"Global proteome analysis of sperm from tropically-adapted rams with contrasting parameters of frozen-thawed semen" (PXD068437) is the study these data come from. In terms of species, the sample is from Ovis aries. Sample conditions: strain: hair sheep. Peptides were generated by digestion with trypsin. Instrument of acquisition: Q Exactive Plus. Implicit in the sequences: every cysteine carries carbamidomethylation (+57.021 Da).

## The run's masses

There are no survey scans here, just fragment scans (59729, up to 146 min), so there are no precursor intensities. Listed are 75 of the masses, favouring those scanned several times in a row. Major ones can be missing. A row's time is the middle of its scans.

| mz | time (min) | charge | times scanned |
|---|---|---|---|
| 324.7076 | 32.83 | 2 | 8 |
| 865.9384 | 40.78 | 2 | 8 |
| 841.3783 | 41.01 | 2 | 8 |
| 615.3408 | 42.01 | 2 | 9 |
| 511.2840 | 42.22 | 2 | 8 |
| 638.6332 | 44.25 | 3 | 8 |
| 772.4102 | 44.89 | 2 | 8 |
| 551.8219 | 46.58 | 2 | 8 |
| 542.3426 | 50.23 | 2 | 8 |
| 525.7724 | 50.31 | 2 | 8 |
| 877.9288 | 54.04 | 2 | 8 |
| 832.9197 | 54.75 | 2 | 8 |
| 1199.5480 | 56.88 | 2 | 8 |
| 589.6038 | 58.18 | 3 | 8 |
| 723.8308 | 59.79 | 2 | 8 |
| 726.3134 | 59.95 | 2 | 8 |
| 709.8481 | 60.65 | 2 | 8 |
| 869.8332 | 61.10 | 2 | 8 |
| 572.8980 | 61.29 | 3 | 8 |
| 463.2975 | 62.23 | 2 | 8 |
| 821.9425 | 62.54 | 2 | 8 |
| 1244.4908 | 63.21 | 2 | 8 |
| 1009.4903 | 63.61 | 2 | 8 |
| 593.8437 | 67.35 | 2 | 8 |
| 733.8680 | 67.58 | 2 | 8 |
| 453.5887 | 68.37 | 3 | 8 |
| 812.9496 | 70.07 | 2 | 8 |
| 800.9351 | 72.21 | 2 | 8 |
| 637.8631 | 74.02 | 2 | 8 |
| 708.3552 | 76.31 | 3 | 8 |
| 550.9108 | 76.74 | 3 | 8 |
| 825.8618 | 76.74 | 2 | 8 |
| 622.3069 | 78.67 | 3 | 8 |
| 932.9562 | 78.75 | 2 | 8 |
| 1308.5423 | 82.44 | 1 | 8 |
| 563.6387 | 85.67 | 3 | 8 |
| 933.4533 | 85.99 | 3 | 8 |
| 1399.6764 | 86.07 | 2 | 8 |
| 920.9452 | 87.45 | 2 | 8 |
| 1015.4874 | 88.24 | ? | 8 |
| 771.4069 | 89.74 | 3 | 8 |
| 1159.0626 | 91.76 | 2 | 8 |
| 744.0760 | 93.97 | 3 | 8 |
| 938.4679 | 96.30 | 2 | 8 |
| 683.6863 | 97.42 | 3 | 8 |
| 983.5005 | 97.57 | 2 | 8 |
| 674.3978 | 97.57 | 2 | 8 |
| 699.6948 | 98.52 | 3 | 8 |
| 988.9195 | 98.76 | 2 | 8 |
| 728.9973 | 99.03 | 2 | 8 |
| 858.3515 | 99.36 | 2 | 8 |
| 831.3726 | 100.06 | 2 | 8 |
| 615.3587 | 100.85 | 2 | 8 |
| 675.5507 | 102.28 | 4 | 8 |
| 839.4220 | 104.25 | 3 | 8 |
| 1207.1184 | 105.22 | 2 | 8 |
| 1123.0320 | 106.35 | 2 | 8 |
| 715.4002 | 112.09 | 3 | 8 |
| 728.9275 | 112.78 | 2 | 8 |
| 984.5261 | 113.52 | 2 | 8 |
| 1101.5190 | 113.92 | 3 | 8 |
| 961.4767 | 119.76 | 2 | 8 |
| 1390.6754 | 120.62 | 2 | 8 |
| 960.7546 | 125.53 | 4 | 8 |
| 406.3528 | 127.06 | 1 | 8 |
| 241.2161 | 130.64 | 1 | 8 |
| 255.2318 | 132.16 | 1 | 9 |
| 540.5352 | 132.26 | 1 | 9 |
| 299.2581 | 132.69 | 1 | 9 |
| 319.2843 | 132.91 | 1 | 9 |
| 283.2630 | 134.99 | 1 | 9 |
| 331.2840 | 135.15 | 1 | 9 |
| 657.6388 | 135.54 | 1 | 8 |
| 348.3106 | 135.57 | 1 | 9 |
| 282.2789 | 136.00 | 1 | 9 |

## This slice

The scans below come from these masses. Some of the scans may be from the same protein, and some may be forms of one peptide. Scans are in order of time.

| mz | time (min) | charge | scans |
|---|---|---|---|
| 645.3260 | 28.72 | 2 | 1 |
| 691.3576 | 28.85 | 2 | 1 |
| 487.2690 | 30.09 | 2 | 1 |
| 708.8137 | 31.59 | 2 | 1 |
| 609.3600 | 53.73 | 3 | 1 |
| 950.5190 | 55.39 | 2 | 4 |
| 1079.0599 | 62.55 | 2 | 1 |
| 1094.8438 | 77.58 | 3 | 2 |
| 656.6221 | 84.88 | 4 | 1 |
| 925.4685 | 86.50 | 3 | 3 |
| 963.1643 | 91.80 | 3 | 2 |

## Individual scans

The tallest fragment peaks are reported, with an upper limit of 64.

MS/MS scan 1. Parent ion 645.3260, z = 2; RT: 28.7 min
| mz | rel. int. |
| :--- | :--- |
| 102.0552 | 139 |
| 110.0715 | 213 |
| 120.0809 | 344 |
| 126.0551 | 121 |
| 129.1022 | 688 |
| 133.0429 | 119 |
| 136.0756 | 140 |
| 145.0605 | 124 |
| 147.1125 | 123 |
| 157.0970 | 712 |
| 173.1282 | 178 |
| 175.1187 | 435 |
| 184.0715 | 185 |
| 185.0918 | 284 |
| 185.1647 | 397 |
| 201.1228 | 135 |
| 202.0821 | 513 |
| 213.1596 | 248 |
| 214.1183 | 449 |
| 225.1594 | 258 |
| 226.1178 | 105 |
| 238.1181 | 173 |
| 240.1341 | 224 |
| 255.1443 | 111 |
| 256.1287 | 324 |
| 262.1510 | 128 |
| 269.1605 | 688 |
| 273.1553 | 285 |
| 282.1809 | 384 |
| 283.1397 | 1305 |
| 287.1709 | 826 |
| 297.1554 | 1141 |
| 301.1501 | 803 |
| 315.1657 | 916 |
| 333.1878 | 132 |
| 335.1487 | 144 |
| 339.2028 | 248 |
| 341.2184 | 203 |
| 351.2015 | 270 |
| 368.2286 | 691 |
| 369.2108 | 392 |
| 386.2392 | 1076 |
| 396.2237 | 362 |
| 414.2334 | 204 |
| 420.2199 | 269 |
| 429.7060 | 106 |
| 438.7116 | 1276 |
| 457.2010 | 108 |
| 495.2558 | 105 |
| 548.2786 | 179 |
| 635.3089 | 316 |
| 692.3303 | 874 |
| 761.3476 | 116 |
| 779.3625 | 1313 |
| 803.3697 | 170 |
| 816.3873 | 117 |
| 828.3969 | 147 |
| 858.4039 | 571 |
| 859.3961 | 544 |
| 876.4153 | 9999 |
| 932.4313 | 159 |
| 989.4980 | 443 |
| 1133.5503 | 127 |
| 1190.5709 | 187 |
Shortlist: {"VGGSLPSGSQSASR": "99%"}
Matched peaks: [(129.1022, "a2"), (145.0605, "internal GS"), (157.0970, "b2"), (173.1282, "internal SL-CO"), (175.1187, "y1"), (184.0715, "internal GGS-H2O"), (185.0918, "internal PS"), (201.1228, "internal SL"), (202.0821, "internal GGS"), (214.1183, "b3"), (262.1510, "y2"), (273.1553, "a4"), (283.1397, "b4-H2O"), (301.1501, "b4"), (315.1657, "internal GGSL"), (333.1878, "y3"), (386.2392, "a5"), (396.2237, "b5-H2O"), (414.2334, "b5"), (420.2199, "y4"), (429.7060, "y9-H2O^2+"), (438.7116, "y9^2+"), (457.2010, "internal PSGSQ"), (495.2558, "y10^2+"), (548.2786, "y5"), (635.3089, "y6"), (692.3303, "y7"), (761.3476, "y8-H2O"), (779.3625, "y8"), (858.4039, "y9-H2O"), (859.3961, "y9-NH3"), (876.4153, "y9"), (989.4980, "y10"), (1133.5503, "y12"), (1190.5709, "y13")]

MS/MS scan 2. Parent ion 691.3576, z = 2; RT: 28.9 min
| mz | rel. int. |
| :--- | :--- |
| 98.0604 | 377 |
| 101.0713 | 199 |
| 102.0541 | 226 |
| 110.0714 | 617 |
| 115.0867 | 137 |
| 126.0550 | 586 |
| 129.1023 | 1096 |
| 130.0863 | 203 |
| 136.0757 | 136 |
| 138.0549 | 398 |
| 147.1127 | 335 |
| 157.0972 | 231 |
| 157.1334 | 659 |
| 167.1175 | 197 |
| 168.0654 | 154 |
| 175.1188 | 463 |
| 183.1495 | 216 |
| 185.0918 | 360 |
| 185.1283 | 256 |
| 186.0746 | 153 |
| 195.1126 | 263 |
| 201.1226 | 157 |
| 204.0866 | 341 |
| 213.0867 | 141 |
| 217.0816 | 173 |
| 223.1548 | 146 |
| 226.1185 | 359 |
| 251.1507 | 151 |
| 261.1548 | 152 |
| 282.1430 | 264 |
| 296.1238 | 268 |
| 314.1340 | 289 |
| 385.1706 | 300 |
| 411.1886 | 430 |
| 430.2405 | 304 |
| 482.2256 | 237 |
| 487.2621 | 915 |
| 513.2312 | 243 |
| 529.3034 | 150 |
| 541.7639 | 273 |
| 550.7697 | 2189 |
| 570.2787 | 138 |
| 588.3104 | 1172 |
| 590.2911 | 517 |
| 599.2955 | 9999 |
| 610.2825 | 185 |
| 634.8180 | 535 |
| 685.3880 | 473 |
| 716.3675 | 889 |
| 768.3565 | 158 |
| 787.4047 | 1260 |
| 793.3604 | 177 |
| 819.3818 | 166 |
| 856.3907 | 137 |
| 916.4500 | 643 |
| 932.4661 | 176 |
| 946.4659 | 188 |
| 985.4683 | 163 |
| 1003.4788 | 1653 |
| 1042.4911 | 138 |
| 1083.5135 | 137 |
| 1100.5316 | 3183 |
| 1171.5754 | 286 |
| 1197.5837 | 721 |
Shortlist: {"ALPPSEAQTGPASR": "99%"}
Matched peaks: [(101.0713, "immonium Q"), (102.0541, "immonium E"), (157.0972, "internal PS-CO"), (157.1334, "a2"), (167.1175, "b2-H2O"), (175.1188, "y1"), (185.0918, "internal PS"), (185.1283, "b2"), (195.1126, "internal PP"), (217.0816, "internal SE"), (226.1185, "internal GPA"), (282.1430, "internal PPS"), (296.1238, "internal PSE-H2O"), (314.1340, "internal PSE"), (385.1706, "internal PSEA"), (411.1886, "internal PPSE"), (430.2405, "y4"), (482.2256, "internal PPSEA"), (487.2621, "y5"), (513.2312, "internal PSEAQ"), (541.7639, "y11-H2O^2+"), (550.7697, "y11^2+"), (588.3104, "y6"), (590.2911, "y12-H2O^2+"), (599.2955, "y12^2+"), (610.2825, "internal PPSEAQ"), (716.3675, "y7"), (787.4047, "y8"), (916.4500, "y9"), (985.4683, "y10-H2O"), (1003.4788, "y10"), (1083.5135, "y11-NH3"), (1100.5316, "y11"), (1197.5837, "y12")]

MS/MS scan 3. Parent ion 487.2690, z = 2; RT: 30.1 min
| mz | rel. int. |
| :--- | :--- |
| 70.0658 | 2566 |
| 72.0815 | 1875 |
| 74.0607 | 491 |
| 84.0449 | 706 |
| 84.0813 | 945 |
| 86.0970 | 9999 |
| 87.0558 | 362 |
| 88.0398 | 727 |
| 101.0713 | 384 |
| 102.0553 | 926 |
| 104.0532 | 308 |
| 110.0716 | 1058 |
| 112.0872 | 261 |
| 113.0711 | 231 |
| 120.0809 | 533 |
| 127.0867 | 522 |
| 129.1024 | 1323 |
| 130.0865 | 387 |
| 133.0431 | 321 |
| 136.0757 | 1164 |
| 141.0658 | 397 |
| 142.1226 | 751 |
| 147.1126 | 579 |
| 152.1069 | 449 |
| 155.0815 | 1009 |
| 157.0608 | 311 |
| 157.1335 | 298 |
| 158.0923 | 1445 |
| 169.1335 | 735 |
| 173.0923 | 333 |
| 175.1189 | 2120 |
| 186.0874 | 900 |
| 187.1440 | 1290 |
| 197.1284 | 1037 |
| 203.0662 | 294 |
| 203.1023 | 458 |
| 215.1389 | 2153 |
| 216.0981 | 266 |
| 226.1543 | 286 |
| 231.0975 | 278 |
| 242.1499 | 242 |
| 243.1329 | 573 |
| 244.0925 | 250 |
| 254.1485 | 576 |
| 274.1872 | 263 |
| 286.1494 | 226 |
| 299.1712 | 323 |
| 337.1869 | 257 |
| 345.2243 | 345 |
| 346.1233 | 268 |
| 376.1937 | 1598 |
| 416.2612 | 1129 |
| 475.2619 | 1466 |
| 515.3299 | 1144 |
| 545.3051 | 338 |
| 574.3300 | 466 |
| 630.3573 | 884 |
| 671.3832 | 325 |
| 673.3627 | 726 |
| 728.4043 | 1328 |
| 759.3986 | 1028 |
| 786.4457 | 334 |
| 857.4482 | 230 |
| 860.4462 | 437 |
Shortlist: {"LTEDVAAVR": "99%"}
Matched peaks: [(72.0815, "immonium V"), (74.0607, "immonium T"), (84.0449, "immonium E-H2O"), (86.0970, "immonium L/I"), (88.0398, "immonium D"), (102.0553, "immonium E"), (112.0872, "immonium R-NH3"), (158.0923, "y1-NH3"), (175.1189, "y1"), (187.1440, "a2"), (197.1284, "b2-H2O"), (203.1023, "internal TE-CO"), (215.1389, "b2"), (231.0975, "internal TE"), (242.1499, "internal VAA"), (274.1872, "y2"), (345.2243, "y3"), (346.1233, "internal TED"), (416.2612, "y4"), (515.3299, "y5"), (630.3573, "y6"), (759.3986, "y7"), (860.4462, "y8")]
Likely also present: LEGPVVGSGR (2+), giving b2 243.1329, y4 376.1937, y5 475.2619, y6 574.3300, y7 671.3832, y8 728.4043, y9 857.4482

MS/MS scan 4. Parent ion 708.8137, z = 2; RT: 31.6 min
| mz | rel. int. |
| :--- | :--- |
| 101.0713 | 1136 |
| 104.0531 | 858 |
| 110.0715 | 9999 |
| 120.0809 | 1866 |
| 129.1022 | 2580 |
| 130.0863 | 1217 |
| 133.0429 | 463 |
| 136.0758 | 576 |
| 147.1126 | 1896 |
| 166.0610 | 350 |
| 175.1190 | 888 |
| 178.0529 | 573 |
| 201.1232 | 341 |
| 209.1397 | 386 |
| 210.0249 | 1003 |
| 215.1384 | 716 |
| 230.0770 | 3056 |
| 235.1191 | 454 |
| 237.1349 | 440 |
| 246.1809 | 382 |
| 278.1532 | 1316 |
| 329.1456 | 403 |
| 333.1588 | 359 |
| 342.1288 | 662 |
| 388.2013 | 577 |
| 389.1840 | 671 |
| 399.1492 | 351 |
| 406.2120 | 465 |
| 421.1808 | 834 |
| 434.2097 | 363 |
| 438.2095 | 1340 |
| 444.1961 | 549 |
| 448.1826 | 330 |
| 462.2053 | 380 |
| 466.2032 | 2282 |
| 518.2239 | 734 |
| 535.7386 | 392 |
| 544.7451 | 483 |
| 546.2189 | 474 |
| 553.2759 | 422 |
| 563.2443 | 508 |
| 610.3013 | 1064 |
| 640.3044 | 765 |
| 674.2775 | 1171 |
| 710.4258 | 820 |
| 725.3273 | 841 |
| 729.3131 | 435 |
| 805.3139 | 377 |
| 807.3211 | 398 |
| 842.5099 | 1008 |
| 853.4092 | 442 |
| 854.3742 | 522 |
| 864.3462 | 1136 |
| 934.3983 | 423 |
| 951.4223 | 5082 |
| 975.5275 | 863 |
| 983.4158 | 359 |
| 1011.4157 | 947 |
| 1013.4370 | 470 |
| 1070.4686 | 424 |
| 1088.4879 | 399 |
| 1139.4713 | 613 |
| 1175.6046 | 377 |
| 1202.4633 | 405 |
Shortlist: {"DNVHPEDGFQMK": "99%"}
Matched peaks: [(101.0713, "immonium Q"), (104.0531, "immonium M"), (110.0715, "immonium H"), (120.0809, "immonium F"), (129.1022, "y1-H2O"), (130.0863, "y1-NH3"), (147.1126, "y1"), (209.1397, "internal VH-CO"), (230.0770, "b2"), (235.1191, "internal HP"), (237.1349, "internal VH"), (278.1532, "y2"), (329.1456, "b3"), (342.1288, "internal PED"), (388.2013, "y3-H2O"), (389.1840, "y3-NH3"), (399.1492, "internal PEDG"), (406.2120, "y3"), (438.2095, "a4"), (448.1826, "internal DGFQ"), (466.2032, "b4"), (535.7386, "y9-H2O^2+"), (544.7451, "y9^2+"), (546.2189, "internal PEDGF"), (553.2759, "y4"), (610.3013, "y5"), (674.2775, "internal PEDGFQ"), (725.3273, "y6"), (807.3211, "b7"), (854.3742, "y7"), (864.3462, "b8"), (934.3983, "y8-NH3"), (951.4223, "y8"), (983.4158, "a9"), (1011.4157, "b9"), (1070.4686, "y9-H2O"), (1088.4879, "y9"), (1139.4713, "b10")]

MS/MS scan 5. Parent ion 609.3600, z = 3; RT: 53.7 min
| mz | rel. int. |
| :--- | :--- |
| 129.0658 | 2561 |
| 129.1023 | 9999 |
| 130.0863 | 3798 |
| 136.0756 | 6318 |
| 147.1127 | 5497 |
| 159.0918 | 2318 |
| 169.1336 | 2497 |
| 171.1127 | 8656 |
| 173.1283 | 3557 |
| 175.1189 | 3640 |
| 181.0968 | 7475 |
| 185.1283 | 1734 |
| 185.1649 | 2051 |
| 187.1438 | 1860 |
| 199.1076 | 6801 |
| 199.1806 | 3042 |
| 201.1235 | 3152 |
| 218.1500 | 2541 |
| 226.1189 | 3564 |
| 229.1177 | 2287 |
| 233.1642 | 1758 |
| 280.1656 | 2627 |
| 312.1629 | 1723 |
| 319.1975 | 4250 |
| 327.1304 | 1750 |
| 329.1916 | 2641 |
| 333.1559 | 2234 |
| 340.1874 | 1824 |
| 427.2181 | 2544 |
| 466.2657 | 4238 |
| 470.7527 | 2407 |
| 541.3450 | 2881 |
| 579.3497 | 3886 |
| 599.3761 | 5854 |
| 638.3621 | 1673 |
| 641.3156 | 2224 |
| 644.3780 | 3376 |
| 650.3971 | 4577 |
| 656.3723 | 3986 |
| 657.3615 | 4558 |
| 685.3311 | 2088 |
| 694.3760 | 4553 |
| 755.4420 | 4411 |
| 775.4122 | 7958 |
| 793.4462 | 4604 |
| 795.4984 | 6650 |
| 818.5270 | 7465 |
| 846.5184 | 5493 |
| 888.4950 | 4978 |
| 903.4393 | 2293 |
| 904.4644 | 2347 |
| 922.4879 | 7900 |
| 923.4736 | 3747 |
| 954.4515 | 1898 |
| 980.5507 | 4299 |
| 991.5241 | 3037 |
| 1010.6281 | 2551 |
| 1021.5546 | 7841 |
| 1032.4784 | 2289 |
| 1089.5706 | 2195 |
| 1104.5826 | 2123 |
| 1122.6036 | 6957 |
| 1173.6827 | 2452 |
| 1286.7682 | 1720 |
Shortlist: {"VRPPTVPVPQVDIVPGR": "90%"}
Matched peaks: [(175.1189, "y1"), (312.1629, "y3-NH3"), (329.1916, "y3"), (541.3450, "y5"), (650.3971, "b6"), (656.3723, "y6"), (755.4420, "y7"), (818.5270, "a8"), (846.5184, "b8"), (980.5507, "y9")]
Likely also present: AGESVVLYSKPVPELLK (3+), giving b2 129.0658, y1 147.1127, y5 599.3761, y7 795.4984, y9 1010.6281, y10 1173.6827, y11 1286.7682

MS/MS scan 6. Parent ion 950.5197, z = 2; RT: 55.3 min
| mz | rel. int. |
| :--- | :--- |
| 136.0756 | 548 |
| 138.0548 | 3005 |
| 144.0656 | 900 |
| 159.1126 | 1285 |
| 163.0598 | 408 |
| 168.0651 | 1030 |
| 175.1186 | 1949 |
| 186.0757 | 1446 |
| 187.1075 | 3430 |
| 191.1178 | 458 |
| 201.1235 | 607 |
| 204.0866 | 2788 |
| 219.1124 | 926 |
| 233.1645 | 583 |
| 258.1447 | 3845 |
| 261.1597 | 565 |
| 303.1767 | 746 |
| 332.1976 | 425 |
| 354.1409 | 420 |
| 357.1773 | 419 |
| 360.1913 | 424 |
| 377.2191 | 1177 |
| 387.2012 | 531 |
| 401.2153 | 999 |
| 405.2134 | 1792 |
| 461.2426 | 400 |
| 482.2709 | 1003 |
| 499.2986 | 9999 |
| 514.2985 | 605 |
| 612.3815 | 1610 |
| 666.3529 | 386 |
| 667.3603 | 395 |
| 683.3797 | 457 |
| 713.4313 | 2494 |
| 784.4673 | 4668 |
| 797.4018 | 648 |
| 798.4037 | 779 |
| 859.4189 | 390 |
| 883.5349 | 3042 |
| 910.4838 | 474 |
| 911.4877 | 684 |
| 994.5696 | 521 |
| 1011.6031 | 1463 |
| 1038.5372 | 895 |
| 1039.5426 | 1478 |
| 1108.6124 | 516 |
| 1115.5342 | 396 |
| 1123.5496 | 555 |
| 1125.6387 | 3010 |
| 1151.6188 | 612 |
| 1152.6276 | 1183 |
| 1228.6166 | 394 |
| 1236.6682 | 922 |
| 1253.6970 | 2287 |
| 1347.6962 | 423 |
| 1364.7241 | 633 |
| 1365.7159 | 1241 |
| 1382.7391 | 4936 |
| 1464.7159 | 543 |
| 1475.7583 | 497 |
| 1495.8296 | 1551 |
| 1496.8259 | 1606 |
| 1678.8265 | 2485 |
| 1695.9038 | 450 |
Shortlist: {"SVAFIEQNQVATLPVQR": "99%"}
Matched peaks: [(159.1126, "a2"), (175.1186, "y1"), (187.1075, "b2"), (191.1178, "internal AF-CO"), (219.1124, "internal AF"), (233.1645, "internal FI-CO"), (258.1447, "b3"), (261.1597, "internal FI"), (303.1767, "y2"), (332.1976, "internal AFI"), (377.2191, "a4"), (387.2012, "b4-H2O"), (405.2134, "b4"), (461.2426, "internal AFIE"), (482.2709, "y4-NH3"), (499.2986, "y4"), (612.3815, "y5"), (713.4313, "y6"), (784.4673, "y7"), (883.5349, "y8"), (994.5696, "y9-NH3"), (1011.6031, "y9"), (1108.6124, "y10-NH3"), (1125.6387, "y10"), (1236.6682, "y11-NH3"), (1253.6970, "y11"), (1364.7241, "y12-H2O"), (1365.7159, "y12-NH3"), (1382.7391, "y12"), (1495.8296, "y13"), (1496.8259, "y13 isotope"), (1695.9038, "y15-H2O")]

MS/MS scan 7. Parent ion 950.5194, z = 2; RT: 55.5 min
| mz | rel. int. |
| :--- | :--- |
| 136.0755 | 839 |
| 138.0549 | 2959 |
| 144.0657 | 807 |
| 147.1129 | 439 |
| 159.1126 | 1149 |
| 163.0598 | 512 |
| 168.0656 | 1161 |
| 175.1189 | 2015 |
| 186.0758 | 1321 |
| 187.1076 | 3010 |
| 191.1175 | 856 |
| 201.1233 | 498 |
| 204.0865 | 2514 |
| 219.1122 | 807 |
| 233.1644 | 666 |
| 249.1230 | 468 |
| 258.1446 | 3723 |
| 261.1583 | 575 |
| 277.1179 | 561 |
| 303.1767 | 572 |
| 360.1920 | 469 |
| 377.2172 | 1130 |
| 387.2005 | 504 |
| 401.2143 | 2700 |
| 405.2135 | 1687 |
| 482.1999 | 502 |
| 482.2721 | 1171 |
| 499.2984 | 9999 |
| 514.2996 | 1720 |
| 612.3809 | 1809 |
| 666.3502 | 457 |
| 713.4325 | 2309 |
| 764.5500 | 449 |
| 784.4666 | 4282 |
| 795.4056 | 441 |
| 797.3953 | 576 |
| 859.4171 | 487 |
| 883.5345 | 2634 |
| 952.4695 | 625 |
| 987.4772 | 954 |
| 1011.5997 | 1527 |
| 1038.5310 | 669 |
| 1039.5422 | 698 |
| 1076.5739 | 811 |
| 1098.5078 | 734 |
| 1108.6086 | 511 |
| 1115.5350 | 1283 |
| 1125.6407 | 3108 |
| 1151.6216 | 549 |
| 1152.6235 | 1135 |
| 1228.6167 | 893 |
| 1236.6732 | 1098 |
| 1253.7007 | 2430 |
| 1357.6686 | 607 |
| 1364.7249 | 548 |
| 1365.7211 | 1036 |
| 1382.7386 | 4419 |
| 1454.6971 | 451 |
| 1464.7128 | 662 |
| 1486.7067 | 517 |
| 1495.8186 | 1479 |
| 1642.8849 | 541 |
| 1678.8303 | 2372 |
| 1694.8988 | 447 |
The same precursor as scan 6 and at about the same time. Shared peaks include that scan's y6, y7, y8, y9, y10, y11, y12 and y13.
Shortlist: {"SVAFIEQNQVATLPVQR": "99%"}
Matched peaks: [(159.1126, "a2"), (175.1189, "y1"), (187.1076, "b2"), (191.1175, "internal AF-CO"), (219.1122, "internal AF"), (233.1644, "internal FI-CO"), (258.1446, "b3"), (261.1583, "internal FI"), (303.1767, "y2"), (377.2172, "a4"), (387.2005, "b4-H2O"), (405.2135, "b4"), (482.2721, "y4-NH3"), (499.2984, "y4"), (612.3809, "y5"), (713.4325, "y6"), (784.4666, "y7"), (883.5345, "y8"), (1011.5997, "y9"), (1108.6086, "y10-NH3"), (1125.6407, "y10"), (1236.6732, "y11-NH3"), (1253.7007, "y11"), (1364.7249, "y12-H2O"), (1365.7211, "y12-NH3"), (1382.7386, "y12"), (1495.8186, "y13"), (1642.8849, "y14")]

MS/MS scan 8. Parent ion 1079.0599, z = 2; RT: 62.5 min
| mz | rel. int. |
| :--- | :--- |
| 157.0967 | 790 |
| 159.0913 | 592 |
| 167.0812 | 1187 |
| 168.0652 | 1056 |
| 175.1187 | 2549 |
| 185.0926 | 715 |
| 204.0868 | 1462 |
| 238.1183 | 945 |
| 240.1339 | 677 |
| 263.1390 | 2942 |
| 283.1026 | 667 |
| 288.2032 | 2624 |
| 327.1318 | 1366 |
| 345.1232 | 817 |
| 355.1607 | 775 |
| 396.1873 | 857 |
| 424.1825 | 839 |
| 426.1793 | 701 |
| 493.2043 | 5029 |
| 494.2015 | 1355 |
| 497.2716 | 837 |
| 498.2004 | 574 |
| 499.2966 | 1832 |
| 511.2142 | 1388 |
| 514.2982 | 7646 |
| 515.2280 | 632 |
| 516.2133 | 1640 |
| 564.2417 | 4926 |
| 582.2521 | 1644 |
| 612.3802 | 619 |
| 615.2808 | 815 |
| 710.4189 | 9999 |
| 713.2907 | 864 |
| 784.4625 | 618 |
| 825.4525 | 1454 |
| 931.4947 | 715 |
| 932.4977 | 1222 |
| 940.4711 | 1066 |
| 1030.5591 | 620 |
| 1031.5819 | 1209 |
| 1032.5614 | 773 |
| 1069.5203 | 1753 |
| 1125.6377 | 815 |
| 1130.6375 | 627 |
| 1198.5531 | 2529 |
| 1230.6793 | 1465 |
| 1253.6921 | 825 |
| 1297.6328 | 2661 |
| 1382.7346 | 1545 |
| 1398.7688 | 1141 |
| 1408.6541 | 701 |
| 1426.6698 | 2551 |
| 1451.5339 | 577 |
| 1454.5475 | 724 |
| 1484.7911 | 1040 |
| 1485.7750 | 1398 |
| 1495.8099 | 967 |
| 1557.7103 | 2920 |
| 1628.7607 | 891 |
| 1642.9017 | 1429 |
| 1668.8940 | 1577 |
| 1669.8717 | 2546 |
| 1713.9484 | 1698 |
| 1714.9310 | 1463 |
Against scan 6, the neutral mass is about 257.08 Da heavier. The peaks in common include that scan's y1, y4, y5, y7, y10, y11, y12 and y13. Shifted by that mass: scan 6's b3 to 515.2280 (b5 here).
Shortlist: {"CPSVAFIEQNQVATLPVQR": "99%"}
Matched peaks: [(175.1187, "y1"), (345.1232, "b3"), (426.1793, "b4-H2O"), (499.2966, "y4"), (515.2280, "b5"), (612.3802, "y5"), (784.4625, "y7"), (1125.6377, "y10"), (1253.6921, "y11"), (1382.7346, "y12"), (1426.6698, "b13-H2O"), (1495.8099, "y13"), (1642.9017, "y14"), (1713.9484, "y15")]

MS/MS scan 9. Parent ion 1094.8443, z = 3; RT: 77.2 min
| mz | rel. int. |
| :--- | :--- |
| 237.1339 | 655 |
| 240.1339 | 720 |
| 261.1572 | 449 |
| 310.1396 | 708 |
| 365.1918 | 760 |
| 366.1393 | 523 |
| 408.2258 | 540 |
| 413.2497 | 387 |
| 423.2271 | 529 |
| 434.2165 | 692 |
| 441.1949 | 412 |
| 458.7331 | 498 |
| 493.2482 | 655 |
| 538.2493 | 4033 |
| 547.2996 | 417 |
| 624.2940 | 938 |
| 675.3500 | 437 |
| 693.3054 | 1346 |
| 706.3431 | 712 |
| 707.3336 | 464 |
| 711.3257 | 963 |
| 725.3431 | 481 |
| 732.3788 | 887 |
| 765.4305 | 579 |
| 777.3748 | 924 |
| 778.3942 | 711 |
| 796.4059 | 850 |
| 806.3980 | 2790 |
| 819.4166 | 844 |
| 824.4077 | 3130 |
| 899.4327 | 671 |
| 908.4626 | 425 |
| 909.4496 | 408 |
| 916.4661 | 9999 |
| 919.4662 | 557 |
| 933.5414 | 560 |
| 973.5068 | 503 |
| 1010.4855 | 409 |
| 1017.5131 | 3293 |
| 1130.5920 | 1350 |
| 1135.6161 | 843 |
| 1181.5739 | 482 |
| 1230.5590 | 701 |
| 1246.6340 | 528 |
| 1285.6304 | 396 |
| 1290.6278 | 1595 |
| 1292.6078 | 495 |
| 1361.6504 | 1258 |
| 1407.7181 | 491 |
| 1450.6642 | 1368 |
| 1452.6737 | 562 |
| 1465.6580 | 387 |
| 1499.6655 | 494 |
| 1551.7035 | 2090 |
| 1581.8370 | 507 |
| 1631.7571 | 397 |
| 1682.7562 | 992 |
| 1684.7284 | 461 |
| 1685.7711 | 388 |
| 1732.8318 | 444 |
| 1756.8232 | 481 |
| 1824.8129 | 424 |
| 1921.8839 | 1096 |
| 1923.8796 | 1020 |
Shortlist: {"VHQQMSLPPDLDPAAMTCCLTPSGQLCVR": "99%"}
Matched peaks: [(237.1339, "b2"), (240.1339, "internal PAA"), (310.1396, "internal PPD"), (365.1918, "b3"), (434.2165, "y3"), (441.1949, "internal PDLD"), (458.7331, "y8^2+"), (493.2482, "b4"), (538.2493, "internal PPDLD"), (547.2996, "y4"), (624.2940, "b5"), (675.3500, "y5"), (693.3054, "b6-H2O"), (711.3257, "b6"), (732.3788, "y6"), (806.3980, "b7-H2O"), (819.4166, "y7"), (824.4077, "b7"), (899.4327, "y8-NH3"), (916.4661, "y8"), (1017.5131, "y9"), (1130.5920, "y10"), (1246.6340, "b11"), (1290.6278, "y11"), (1361.6504, "b12"), (1450.6642, "y12"), (1551.7035, "y13"), (1682.7562, "y14"), (1824.8129, "y16"), (1921.8839, "y17")]

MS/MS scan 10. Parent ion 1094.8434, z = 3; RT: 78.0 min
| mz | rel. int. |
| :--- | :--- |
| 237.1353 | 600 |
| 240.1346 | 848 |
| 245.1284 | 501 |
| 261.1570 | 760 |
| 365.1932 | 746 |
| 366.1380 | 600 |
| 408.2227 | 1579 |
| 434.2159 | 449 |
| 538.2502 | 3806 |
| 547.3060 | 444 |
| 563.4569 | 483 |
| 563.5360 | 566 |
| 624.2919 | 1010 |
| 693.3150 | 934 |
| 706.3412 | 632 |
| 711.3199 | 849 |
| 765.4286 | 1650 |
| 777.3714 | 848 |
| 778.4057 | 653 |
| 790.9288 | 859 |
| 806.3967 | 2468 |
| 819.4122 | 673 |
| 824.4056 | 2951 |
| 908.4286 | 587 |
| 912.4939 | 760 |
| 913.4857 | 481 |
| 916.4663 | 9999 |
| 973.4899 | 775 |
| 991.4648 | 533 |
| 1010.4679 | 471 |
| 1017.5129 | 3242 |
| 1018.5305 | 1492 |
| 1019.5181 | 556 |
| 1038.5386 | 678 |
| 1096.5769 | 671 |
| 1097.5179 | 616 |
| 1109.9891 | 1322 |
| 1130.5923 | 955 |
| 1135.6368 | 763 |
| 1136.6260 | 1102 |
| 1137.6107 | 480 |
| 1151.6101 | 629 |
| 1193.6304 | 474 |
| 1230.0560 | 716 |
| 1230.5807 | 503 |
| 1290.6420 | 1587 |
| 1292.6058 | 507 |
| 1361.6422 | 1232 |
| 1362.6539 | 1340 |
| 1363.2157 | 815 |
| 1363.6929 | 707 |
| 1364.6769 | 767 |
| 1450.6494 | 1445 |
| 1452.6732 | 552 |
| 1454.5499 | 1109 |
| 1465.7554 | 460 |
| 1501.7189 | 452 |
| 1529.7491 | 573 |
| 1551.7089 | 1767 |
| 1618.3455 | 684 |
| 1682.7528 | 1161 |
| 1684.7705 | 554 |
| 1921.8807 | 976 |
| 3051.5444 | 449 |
The same precursor as scan 9. The peaks in common include that scan's y8, y9, y10, y11, y12, y13, y14 and y17.
Shortlist: {"VHQQMSLPPDLDPAAMTCCLTPSGQLCVR": "99%"}
Matched peaks: [(237.1353, "b2"), (240.1346, "internal PAA"), (365.1932, "b3"), (434.2159, "y3"), (538.2502, "internal PPDLD"), (547.3060, "y4"), (624.2919, "b5"), (693.3150, "b6-H2O"), (711.3199, "b6"), (806.3967, "b7-H2O"), (819.4122, "y7"), (824.4056, "b7"), (908.4286, "b17-NH3^2+"), (916.4663, "y8"), (1017.5129, "y9"), (1018.5305, "b9"), (1130.5923, "y10"), (1230.0560, "y22^2+"), (1290.6420, "y11"), (1361.6422, "b12"), (1362.6539, "b12 isotope"), (1450.6494, "y12"), (1529.7491, "b14"), (1551.7089, "y13"), (1682.7528, "y14"), (1921.8807, "y17")]

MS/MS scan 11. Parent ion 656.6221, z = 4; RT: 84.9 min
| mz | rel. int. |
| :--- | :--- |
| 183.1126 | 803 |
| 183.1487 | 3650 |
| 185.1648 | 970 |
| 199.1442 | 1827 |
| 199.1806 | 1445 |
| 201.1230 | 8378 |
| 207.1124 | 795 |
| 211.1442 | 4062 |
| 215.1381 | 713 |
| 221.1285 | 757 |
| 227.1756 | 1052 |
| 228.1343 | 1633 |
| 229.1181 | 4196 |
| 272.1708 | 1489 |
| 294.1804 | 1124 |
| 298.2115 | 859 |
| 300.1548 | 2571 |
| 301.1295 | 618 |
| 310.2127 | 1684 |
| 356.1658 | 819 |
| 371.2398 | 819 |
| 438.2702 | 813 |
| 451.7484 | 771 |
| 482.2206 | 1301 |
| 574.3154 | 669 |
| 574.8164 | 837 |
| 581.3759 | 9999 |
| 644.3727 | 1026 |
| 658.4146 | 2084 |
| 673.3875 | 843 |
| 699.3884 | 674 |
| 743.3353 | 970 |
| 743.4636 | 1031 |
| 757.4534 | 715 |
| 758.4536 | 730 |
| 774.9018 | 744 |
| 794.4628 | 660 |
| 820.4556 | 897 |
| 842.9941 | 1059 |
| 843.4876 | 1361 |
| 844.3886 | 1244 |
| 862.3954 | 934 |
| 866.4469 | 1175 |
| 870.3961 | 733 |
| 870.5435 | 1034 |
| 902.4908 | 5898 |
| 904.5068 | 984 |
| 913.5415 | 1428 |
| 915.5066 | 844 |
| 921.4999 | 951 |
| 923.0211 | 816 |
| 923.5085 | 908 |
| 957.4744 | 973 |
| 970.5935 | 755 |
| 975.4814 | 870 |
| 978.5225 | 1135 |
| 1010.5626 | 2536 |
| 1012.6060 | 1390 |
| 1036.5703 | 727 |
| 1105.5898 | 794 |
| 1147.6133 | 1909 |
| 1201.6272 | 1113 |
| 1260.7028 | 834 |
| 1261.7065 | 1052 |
Shortlist: {"DLLPLVQCPTLIIHGEKDPLVPR": "99%"}
Matched peaks: [(201.1230, "a2"), (229.1181, "b2"), (272.1708, "y2"), (310.2127, "internal PLV"), (371.2398, "y3"), (438.2702, "internal PLVQ"), (574.3154, "y10^2+"), (574.8164, "y10^2+ isotope"), (581.3759, "y5"), (794.4628, "y14^2+"), (842.9941, "y15^2+"), (978.5225, "y17-NH3^2+"), (1010.5626, "y9"), (1036.5703, "y18^2+"), (1147.6133, "y10"), (1260.7028, "y11"), (1261.7065, "y11 isotope")]

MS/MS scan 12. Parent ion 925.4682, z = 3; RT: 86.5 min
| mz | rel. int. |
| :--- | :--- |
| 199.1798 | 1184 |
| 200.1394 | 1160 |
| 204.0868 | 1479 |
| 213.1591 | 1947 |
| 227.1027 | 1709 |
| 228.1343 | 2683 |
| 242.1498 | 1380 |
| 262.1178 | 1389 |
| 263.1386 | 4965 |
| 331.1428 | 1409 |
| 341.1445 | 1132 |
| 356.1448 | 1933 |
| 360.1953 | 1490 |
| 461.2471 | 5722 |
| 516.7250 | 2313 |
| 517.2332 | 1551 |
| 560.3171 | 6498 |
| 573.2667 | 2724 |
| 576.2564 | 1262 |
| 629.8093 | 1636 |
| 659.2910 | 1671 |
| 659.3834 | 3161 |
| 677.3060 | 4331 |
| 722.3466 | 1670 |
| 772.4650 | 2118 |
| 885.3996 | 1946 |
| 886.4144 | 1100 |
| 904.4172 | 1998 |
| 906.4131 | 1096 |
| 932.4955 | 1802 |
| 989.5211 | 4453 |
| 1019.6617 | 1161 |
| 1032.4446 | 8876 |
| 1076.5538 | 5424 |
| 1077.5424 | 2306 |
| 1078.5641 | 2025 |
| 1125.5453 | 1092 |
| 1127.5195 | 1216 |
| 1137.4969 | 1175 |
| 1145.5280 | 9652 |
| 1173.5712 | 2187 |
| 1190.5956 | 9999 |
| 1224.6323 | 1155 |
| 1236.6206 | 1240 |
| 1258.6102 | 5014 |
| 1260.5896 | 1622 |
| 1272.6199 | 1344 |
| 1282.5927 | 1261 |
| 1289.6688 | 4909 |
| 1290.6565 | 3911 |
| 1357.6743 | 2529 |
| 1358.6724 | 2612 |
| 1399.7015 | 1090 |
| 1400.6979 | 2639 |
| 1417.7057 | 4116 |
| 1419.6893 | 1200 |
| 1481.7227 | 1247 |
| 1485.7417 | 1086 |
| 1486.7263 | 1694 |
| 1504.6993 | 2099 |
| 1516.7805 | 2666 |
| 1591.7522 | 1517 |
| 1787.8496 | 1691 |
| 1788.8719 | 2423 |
Shortlist: {"YAHGFTPEELLVQVNSGCLVVTGQR": "99%"}
Matched peaks: [(200.1394, "internal VQ-CO"), (213.1591, "internal LV"), (227.1027, "internal PE"), (228.1343, "internal VQ"), (331.1428, "internal GCL"), (356.1448, "internal PEE"), (360.1953, "y3"), (461.2471, "y4"), (516.7250, "b9^2+"), (560.3171, "y5"), (573.2667, "b10^2+"), (576.2564, "b5"), (629.8093, "b11^2+"), (659.2910, "b6-H2O"), (659.3834, "y6"), (677.3060, "b6"), (772.4650, "y7"), (932.4955, "y8"), (989.5211, "y9"), (1032.4446, "b9"), (1076.5538, "y10"), (1127.5195, "b10-H2O"), (1145.5280, "b10"), (1173.5712, "y11-NH3"), (1190.5956, "y11"), (1236.6206, "b23^2+"), (1258.6102, "b11"), (1289.6688, "y12"), (1357.6743, "b12"), (1358.6724, "b12 isotope"), (1399.7015, "y13-H2O"), (1400.6979, "y13-NH3"), (1485.7417, "b13"), (1516.7805, "y14")]

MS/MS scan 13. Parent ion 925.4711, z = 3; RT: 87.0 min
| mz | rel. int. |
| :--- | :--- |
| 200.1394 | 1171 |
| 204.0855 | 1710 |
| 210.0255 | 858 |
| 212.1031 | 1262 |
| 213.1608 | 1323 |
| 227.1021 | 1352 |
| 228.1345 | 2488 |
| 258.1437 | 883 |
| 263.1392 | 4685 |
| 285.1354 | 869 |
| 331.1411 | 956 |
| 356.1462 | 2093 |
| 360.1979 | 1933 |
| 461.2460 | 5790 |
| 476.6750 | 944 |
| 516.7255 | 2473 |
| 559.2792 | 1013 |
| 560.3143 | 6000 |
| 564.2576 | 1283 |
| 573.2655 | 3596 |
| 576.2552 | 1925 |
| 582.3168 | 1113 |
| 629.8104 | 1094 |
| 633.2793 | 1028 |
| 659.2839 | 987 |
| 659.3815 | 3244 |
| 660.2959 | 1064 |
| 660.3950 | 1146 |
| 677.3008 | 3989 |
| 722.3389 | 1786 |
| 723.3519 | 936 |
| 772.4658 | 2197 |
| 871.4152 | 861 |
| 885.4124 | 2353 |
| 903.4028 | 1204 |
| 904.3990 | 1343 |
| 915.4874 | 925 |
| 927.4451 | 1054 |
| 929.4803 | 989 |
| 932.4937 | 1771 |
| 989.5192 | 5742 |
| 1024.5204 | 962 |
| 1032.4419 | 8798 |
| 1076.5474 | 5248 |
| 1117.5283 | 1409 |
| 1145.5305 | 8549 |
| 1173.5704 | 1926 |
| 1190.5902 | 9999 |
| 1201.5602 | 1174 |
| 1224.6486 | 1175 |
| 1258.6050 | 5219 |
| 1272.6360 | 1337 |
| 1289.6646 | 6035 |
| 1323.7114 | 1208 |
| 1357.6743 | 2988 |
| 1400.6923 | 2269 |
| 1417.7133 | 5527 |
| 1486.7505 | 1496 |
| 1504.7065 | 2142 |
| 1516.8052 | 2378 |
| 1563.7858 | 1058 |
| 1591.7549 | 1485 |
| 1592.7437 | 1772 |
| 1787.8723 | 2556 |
Same precursor as scan 12 and at about the same time. Recurring here: scan 12's y6, y7, y8, y9, y10, y11, y12 and y14.
Shortlist: {"YAHGFTPEELLVQVNSGCLVVTGQR": "99%"}
Matched peaks: [(200.1394, "internal VQ-CO"), (213.1608, "internal LV"), (227.1021, "internal PE"), (228.1345, "internal VQ"), (258.1437, "internal VTG"), (331.1411, "internal GCL"), (356.1462, "internal PEE"), (360.1979, "y3"), (461.2460, "y4"), (516.7255, "b9^2+"), (560.3143, "y5"), (564.2576, "b10-H2O^2+"), (573.2655, "b10^2+"), (576.2552, "b5"), (629.8104, "b11^2+"), (659.2839, "b6-H2O"), (659.3815, "y6"), (677.3008, "b6"), (772.4658, "y7"), (903.4028, "b8"), (904.3990, "b8 isotope"), (932.4937, "y8"), (989.5192, "y9"), (1032.4419, "b9"), (1076.5474, "y10"), (1117.5283, "a10"), (1145.5305, "b10"), (1173.5704, "y11-NH3"), (1190.5902, "y11"), (1258.6050, "b11"), (1272.6360, "y12-NH3"), (1289.6646, "y12"), (1357.6743, "b12"), (1400.6923, "y13-NH3"), (1417.7133, "y13"), (1516.8052, "y14")]

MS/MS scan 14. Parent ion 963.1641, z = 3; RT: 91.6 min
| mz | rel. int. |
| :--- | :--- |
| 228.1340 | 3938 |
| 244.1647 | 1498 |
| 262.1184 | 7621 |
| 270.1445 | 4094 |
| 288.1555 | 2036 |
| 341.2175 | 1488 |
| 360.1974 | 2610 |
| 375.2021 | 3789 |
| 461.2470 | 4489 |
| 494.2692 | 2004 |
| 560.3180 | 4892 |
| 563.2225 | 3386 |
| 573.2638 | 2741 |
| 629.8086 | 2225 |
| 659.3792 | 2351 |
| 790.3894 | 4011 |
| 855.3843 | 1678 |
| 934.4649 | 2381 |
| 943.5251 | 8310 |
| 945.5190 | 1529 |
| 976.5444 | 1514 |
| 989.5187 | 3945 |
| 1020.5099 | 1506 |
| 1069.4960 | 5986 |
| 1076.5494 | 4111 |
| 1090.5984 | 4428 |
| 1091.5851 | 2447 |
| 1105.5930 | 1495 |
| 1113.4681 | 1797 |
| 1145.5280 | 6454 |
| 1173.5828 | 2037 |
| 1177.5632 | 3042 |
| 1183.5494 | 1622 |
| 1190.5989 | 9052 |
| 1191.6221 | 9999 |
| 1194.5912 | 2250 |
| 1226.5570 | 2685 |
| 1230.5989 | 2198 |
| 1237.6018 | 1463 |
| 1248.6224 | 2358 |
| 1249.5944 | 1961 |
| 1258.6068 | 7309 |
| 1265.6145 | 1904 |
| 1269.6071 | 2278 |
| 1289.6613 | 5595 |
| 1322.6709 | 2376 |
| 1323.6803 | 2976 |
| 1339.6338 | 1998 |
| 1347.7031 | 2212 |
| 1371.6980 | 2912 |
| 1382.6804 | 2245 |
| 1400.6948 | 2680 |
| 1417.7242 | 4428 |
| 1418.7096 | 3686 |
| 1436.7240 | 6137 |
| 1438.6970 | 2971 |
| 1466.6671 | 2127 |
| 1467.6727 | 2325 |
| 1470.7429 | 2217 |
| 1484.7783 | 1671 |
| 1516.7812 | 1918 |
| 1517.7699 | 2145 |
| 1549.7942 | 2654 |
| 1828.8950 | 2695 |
Compared with scan 13, this peptide measures about 113.08 Da heavier. Shared peaks include that scan's y5, y6, y9, y10, y11, y12, y13 and y14. Shifted by that mass, divided by the ion's charge: that scan's b6 to 790.3894 (b7 here), b9 to 1145.5280 (b10 here), b9^2+ to 573.2638 (b10^2+ here), b10 to 1258.6068 (b11 here), b10^2+ to 629.8086 (b11^2+ here).
Shortlist: {"LYAHGFTPEELLVQVNSGCLVVTGQR": "99%"}
Matched peaks: [(341.2175, "internal LVQ"), (360.1974, "y3"), (461.2470, "y4"), (560.3180, "y5"), (573.2638, "b10^2+"), (629.8086, "b11^2+"), (659.3792, "y6"), (790.3894, "b7"), (989.5187, "y9"), (1076.5494, "y10"), (1145.5280, "b10"), (1173.5828, "y11-NH3"), (1190.5989, "y11"), (1258.6068, "b11"), (1289.6613, "y12"), (1371.6980, "b12"), (1400.6948, "y13-NH3"), (1417.7242, "y13"), (1470.7429, "b13"), (1516.7812, "y14")]
Likely also present: FNIINMTFPTESQIIR (2+), giving b2 262.1184, b3 375.2021, y8 943.5251, y11 1322.6709, y12 1436.7240, y13 1549.7942

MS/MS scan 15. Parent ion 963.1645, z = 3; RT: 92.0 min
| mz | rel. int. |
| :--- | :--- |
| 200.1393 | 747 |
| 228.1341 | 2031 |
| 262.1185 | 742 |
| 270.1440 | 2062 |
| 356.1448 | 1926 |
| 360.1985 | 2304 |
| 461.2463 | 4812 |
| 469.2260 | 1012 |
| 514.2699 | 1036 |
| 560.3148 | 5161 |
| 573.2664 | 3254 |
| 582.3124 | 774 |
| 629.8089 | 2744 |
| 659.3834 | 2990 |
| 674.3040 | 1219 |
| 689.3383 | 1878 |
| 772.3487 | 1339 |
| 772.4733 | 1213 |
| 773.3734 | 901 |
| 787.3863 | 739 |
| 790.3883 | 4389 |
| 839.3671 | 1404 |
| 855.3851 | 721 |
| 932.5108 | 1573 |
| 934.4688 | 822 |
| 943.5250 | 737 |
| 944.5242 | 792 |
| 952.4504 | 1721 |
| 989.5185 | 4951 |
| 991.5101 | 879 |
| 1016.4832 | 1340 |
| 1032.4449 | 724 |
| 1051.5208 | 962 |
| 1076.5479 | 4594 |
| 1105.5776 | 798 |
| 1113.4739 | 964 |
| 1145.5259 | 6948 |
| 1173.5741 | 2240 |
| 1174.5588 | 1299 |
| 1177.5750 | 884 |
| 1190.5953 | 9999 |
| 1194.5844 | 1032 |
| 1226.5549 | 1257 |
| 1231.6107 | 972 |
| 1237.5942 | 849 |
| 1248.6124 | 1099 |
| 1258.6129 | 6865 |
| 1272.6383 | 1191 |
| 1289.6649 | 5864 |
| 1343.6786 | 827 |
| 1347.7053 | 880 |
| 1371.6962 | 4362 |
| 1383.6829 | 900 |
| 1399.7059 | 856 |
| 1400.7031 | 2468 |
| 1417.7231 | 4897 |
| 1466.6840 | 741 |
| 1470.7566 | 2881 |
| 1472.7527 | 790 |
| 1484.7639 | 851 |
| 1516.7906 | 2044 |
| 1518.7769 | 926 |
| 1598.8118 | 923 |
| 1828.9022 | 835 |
The same precursor as scan 14 and at about the same time. Recurring here: that scan's y5, y6, y9, y10, y11, y12, y13 and y14.
Shortlist: {"LYAHGFTPEELLVQVNSGCLVVTGQR": "99%"}
Matched peaks: [(200.1393, "internal VQ-CO"), (228.1341, "internal VQ"), (356.1448, "internal PEE"), (360.1985, "y3"), (461.2463, "y4"), (469.2260, "internal PEEL"), (560.3148, "y5"), (573.2664, "b10^2+"), (582.3124, "internal PEELL"), (629.8089, "b11^2+"), (659.3834, "y6"), (689.3383, "b6"), (772.4733, "y7"), (790.3883, "b7"), (989.5185, "y9"), (1016.4832, "b9"), (1076.5479, "y10"), (1145.5259, "b10"), (1173.5741, "y11-NH3"), (1190.5953, "y11"), (1258.6129, "b11"), (1272.6383, "y12-NH3"), (1289.6649, "y12"), (1371.6962, "b12"), (1399.7059, "y13-H2O"), (1400.7031, "y13-NH3"), (1417.7231, "y13"), (1470.7566, "b13"), (1516.7906, "y14"), (1598.8118, "b14")]

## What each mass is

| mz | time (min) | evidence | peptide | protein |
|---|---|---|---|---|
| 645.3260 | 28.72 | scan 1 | VGGSLPSGSQSASR | Heat shock protein beta-9 (A0A6P7EJ40) |
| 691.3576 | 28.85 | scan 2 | ALPPSEAQTGPASR | Heat shock protein beta-9 (A0A6P7EJ40) |
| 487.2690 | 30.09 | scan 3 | LTEDVAAVR | Heat shock protein beta-9 (A0A6P7EJ40) |
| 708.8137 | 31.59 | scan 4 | DNVHPEDGFQMK | Heat shock protein beta-9 (A0A6P7EJ40) |
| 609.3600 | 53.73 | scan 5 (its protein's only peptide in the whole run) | VRPPTVPVPQVDIVPGR | Dynactin subunit 1 (A0A836D4S0) (rests on one peptide) |
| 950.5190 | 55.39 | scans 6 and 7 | SVAFIEQNQVATLPVQR | Heat shock protein beta-9 (A0A6P7EJ40) |
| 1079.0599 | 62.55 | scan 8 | CPSVAFIEQNQVATLPVQR | Heat shock protein beta-9 (A0A6P7EJ40) |
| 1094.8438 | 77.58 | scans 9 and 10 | VHQQMSLPPDLDPAAMTCCLTPSGQLCVR | Heat shock protein beta-9 (A0A6P7EJ40) |
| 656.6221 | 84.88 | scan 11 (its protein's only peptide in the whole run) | DLLPLVQCPTLIIHGEKDPLVPR | BPHL (rests on one peptide) |
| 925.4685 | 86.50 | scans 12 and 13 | YAHGFTPEELLVQVNSGCLVVTGQR | Heat shock protein beta-9 (A0A6P7EJ40) |
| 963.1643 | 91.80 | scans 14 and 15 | LYAHGFTPEELLVQVNSGCLVVTGQR | Heat shock protein beta-9 (A0A6P7EJ40) |

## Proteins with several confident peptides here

- Scans 1, 2, 3, 4, 6, 7, 8, 9, 10, 12, 13, 14 and 15: 9 peptides of Heat shock protein beta-9 (JEQ12_002744, A0A6P7EJ40). These scans cover residues 4-83, 101-129 and 134-147 of its 157 residues.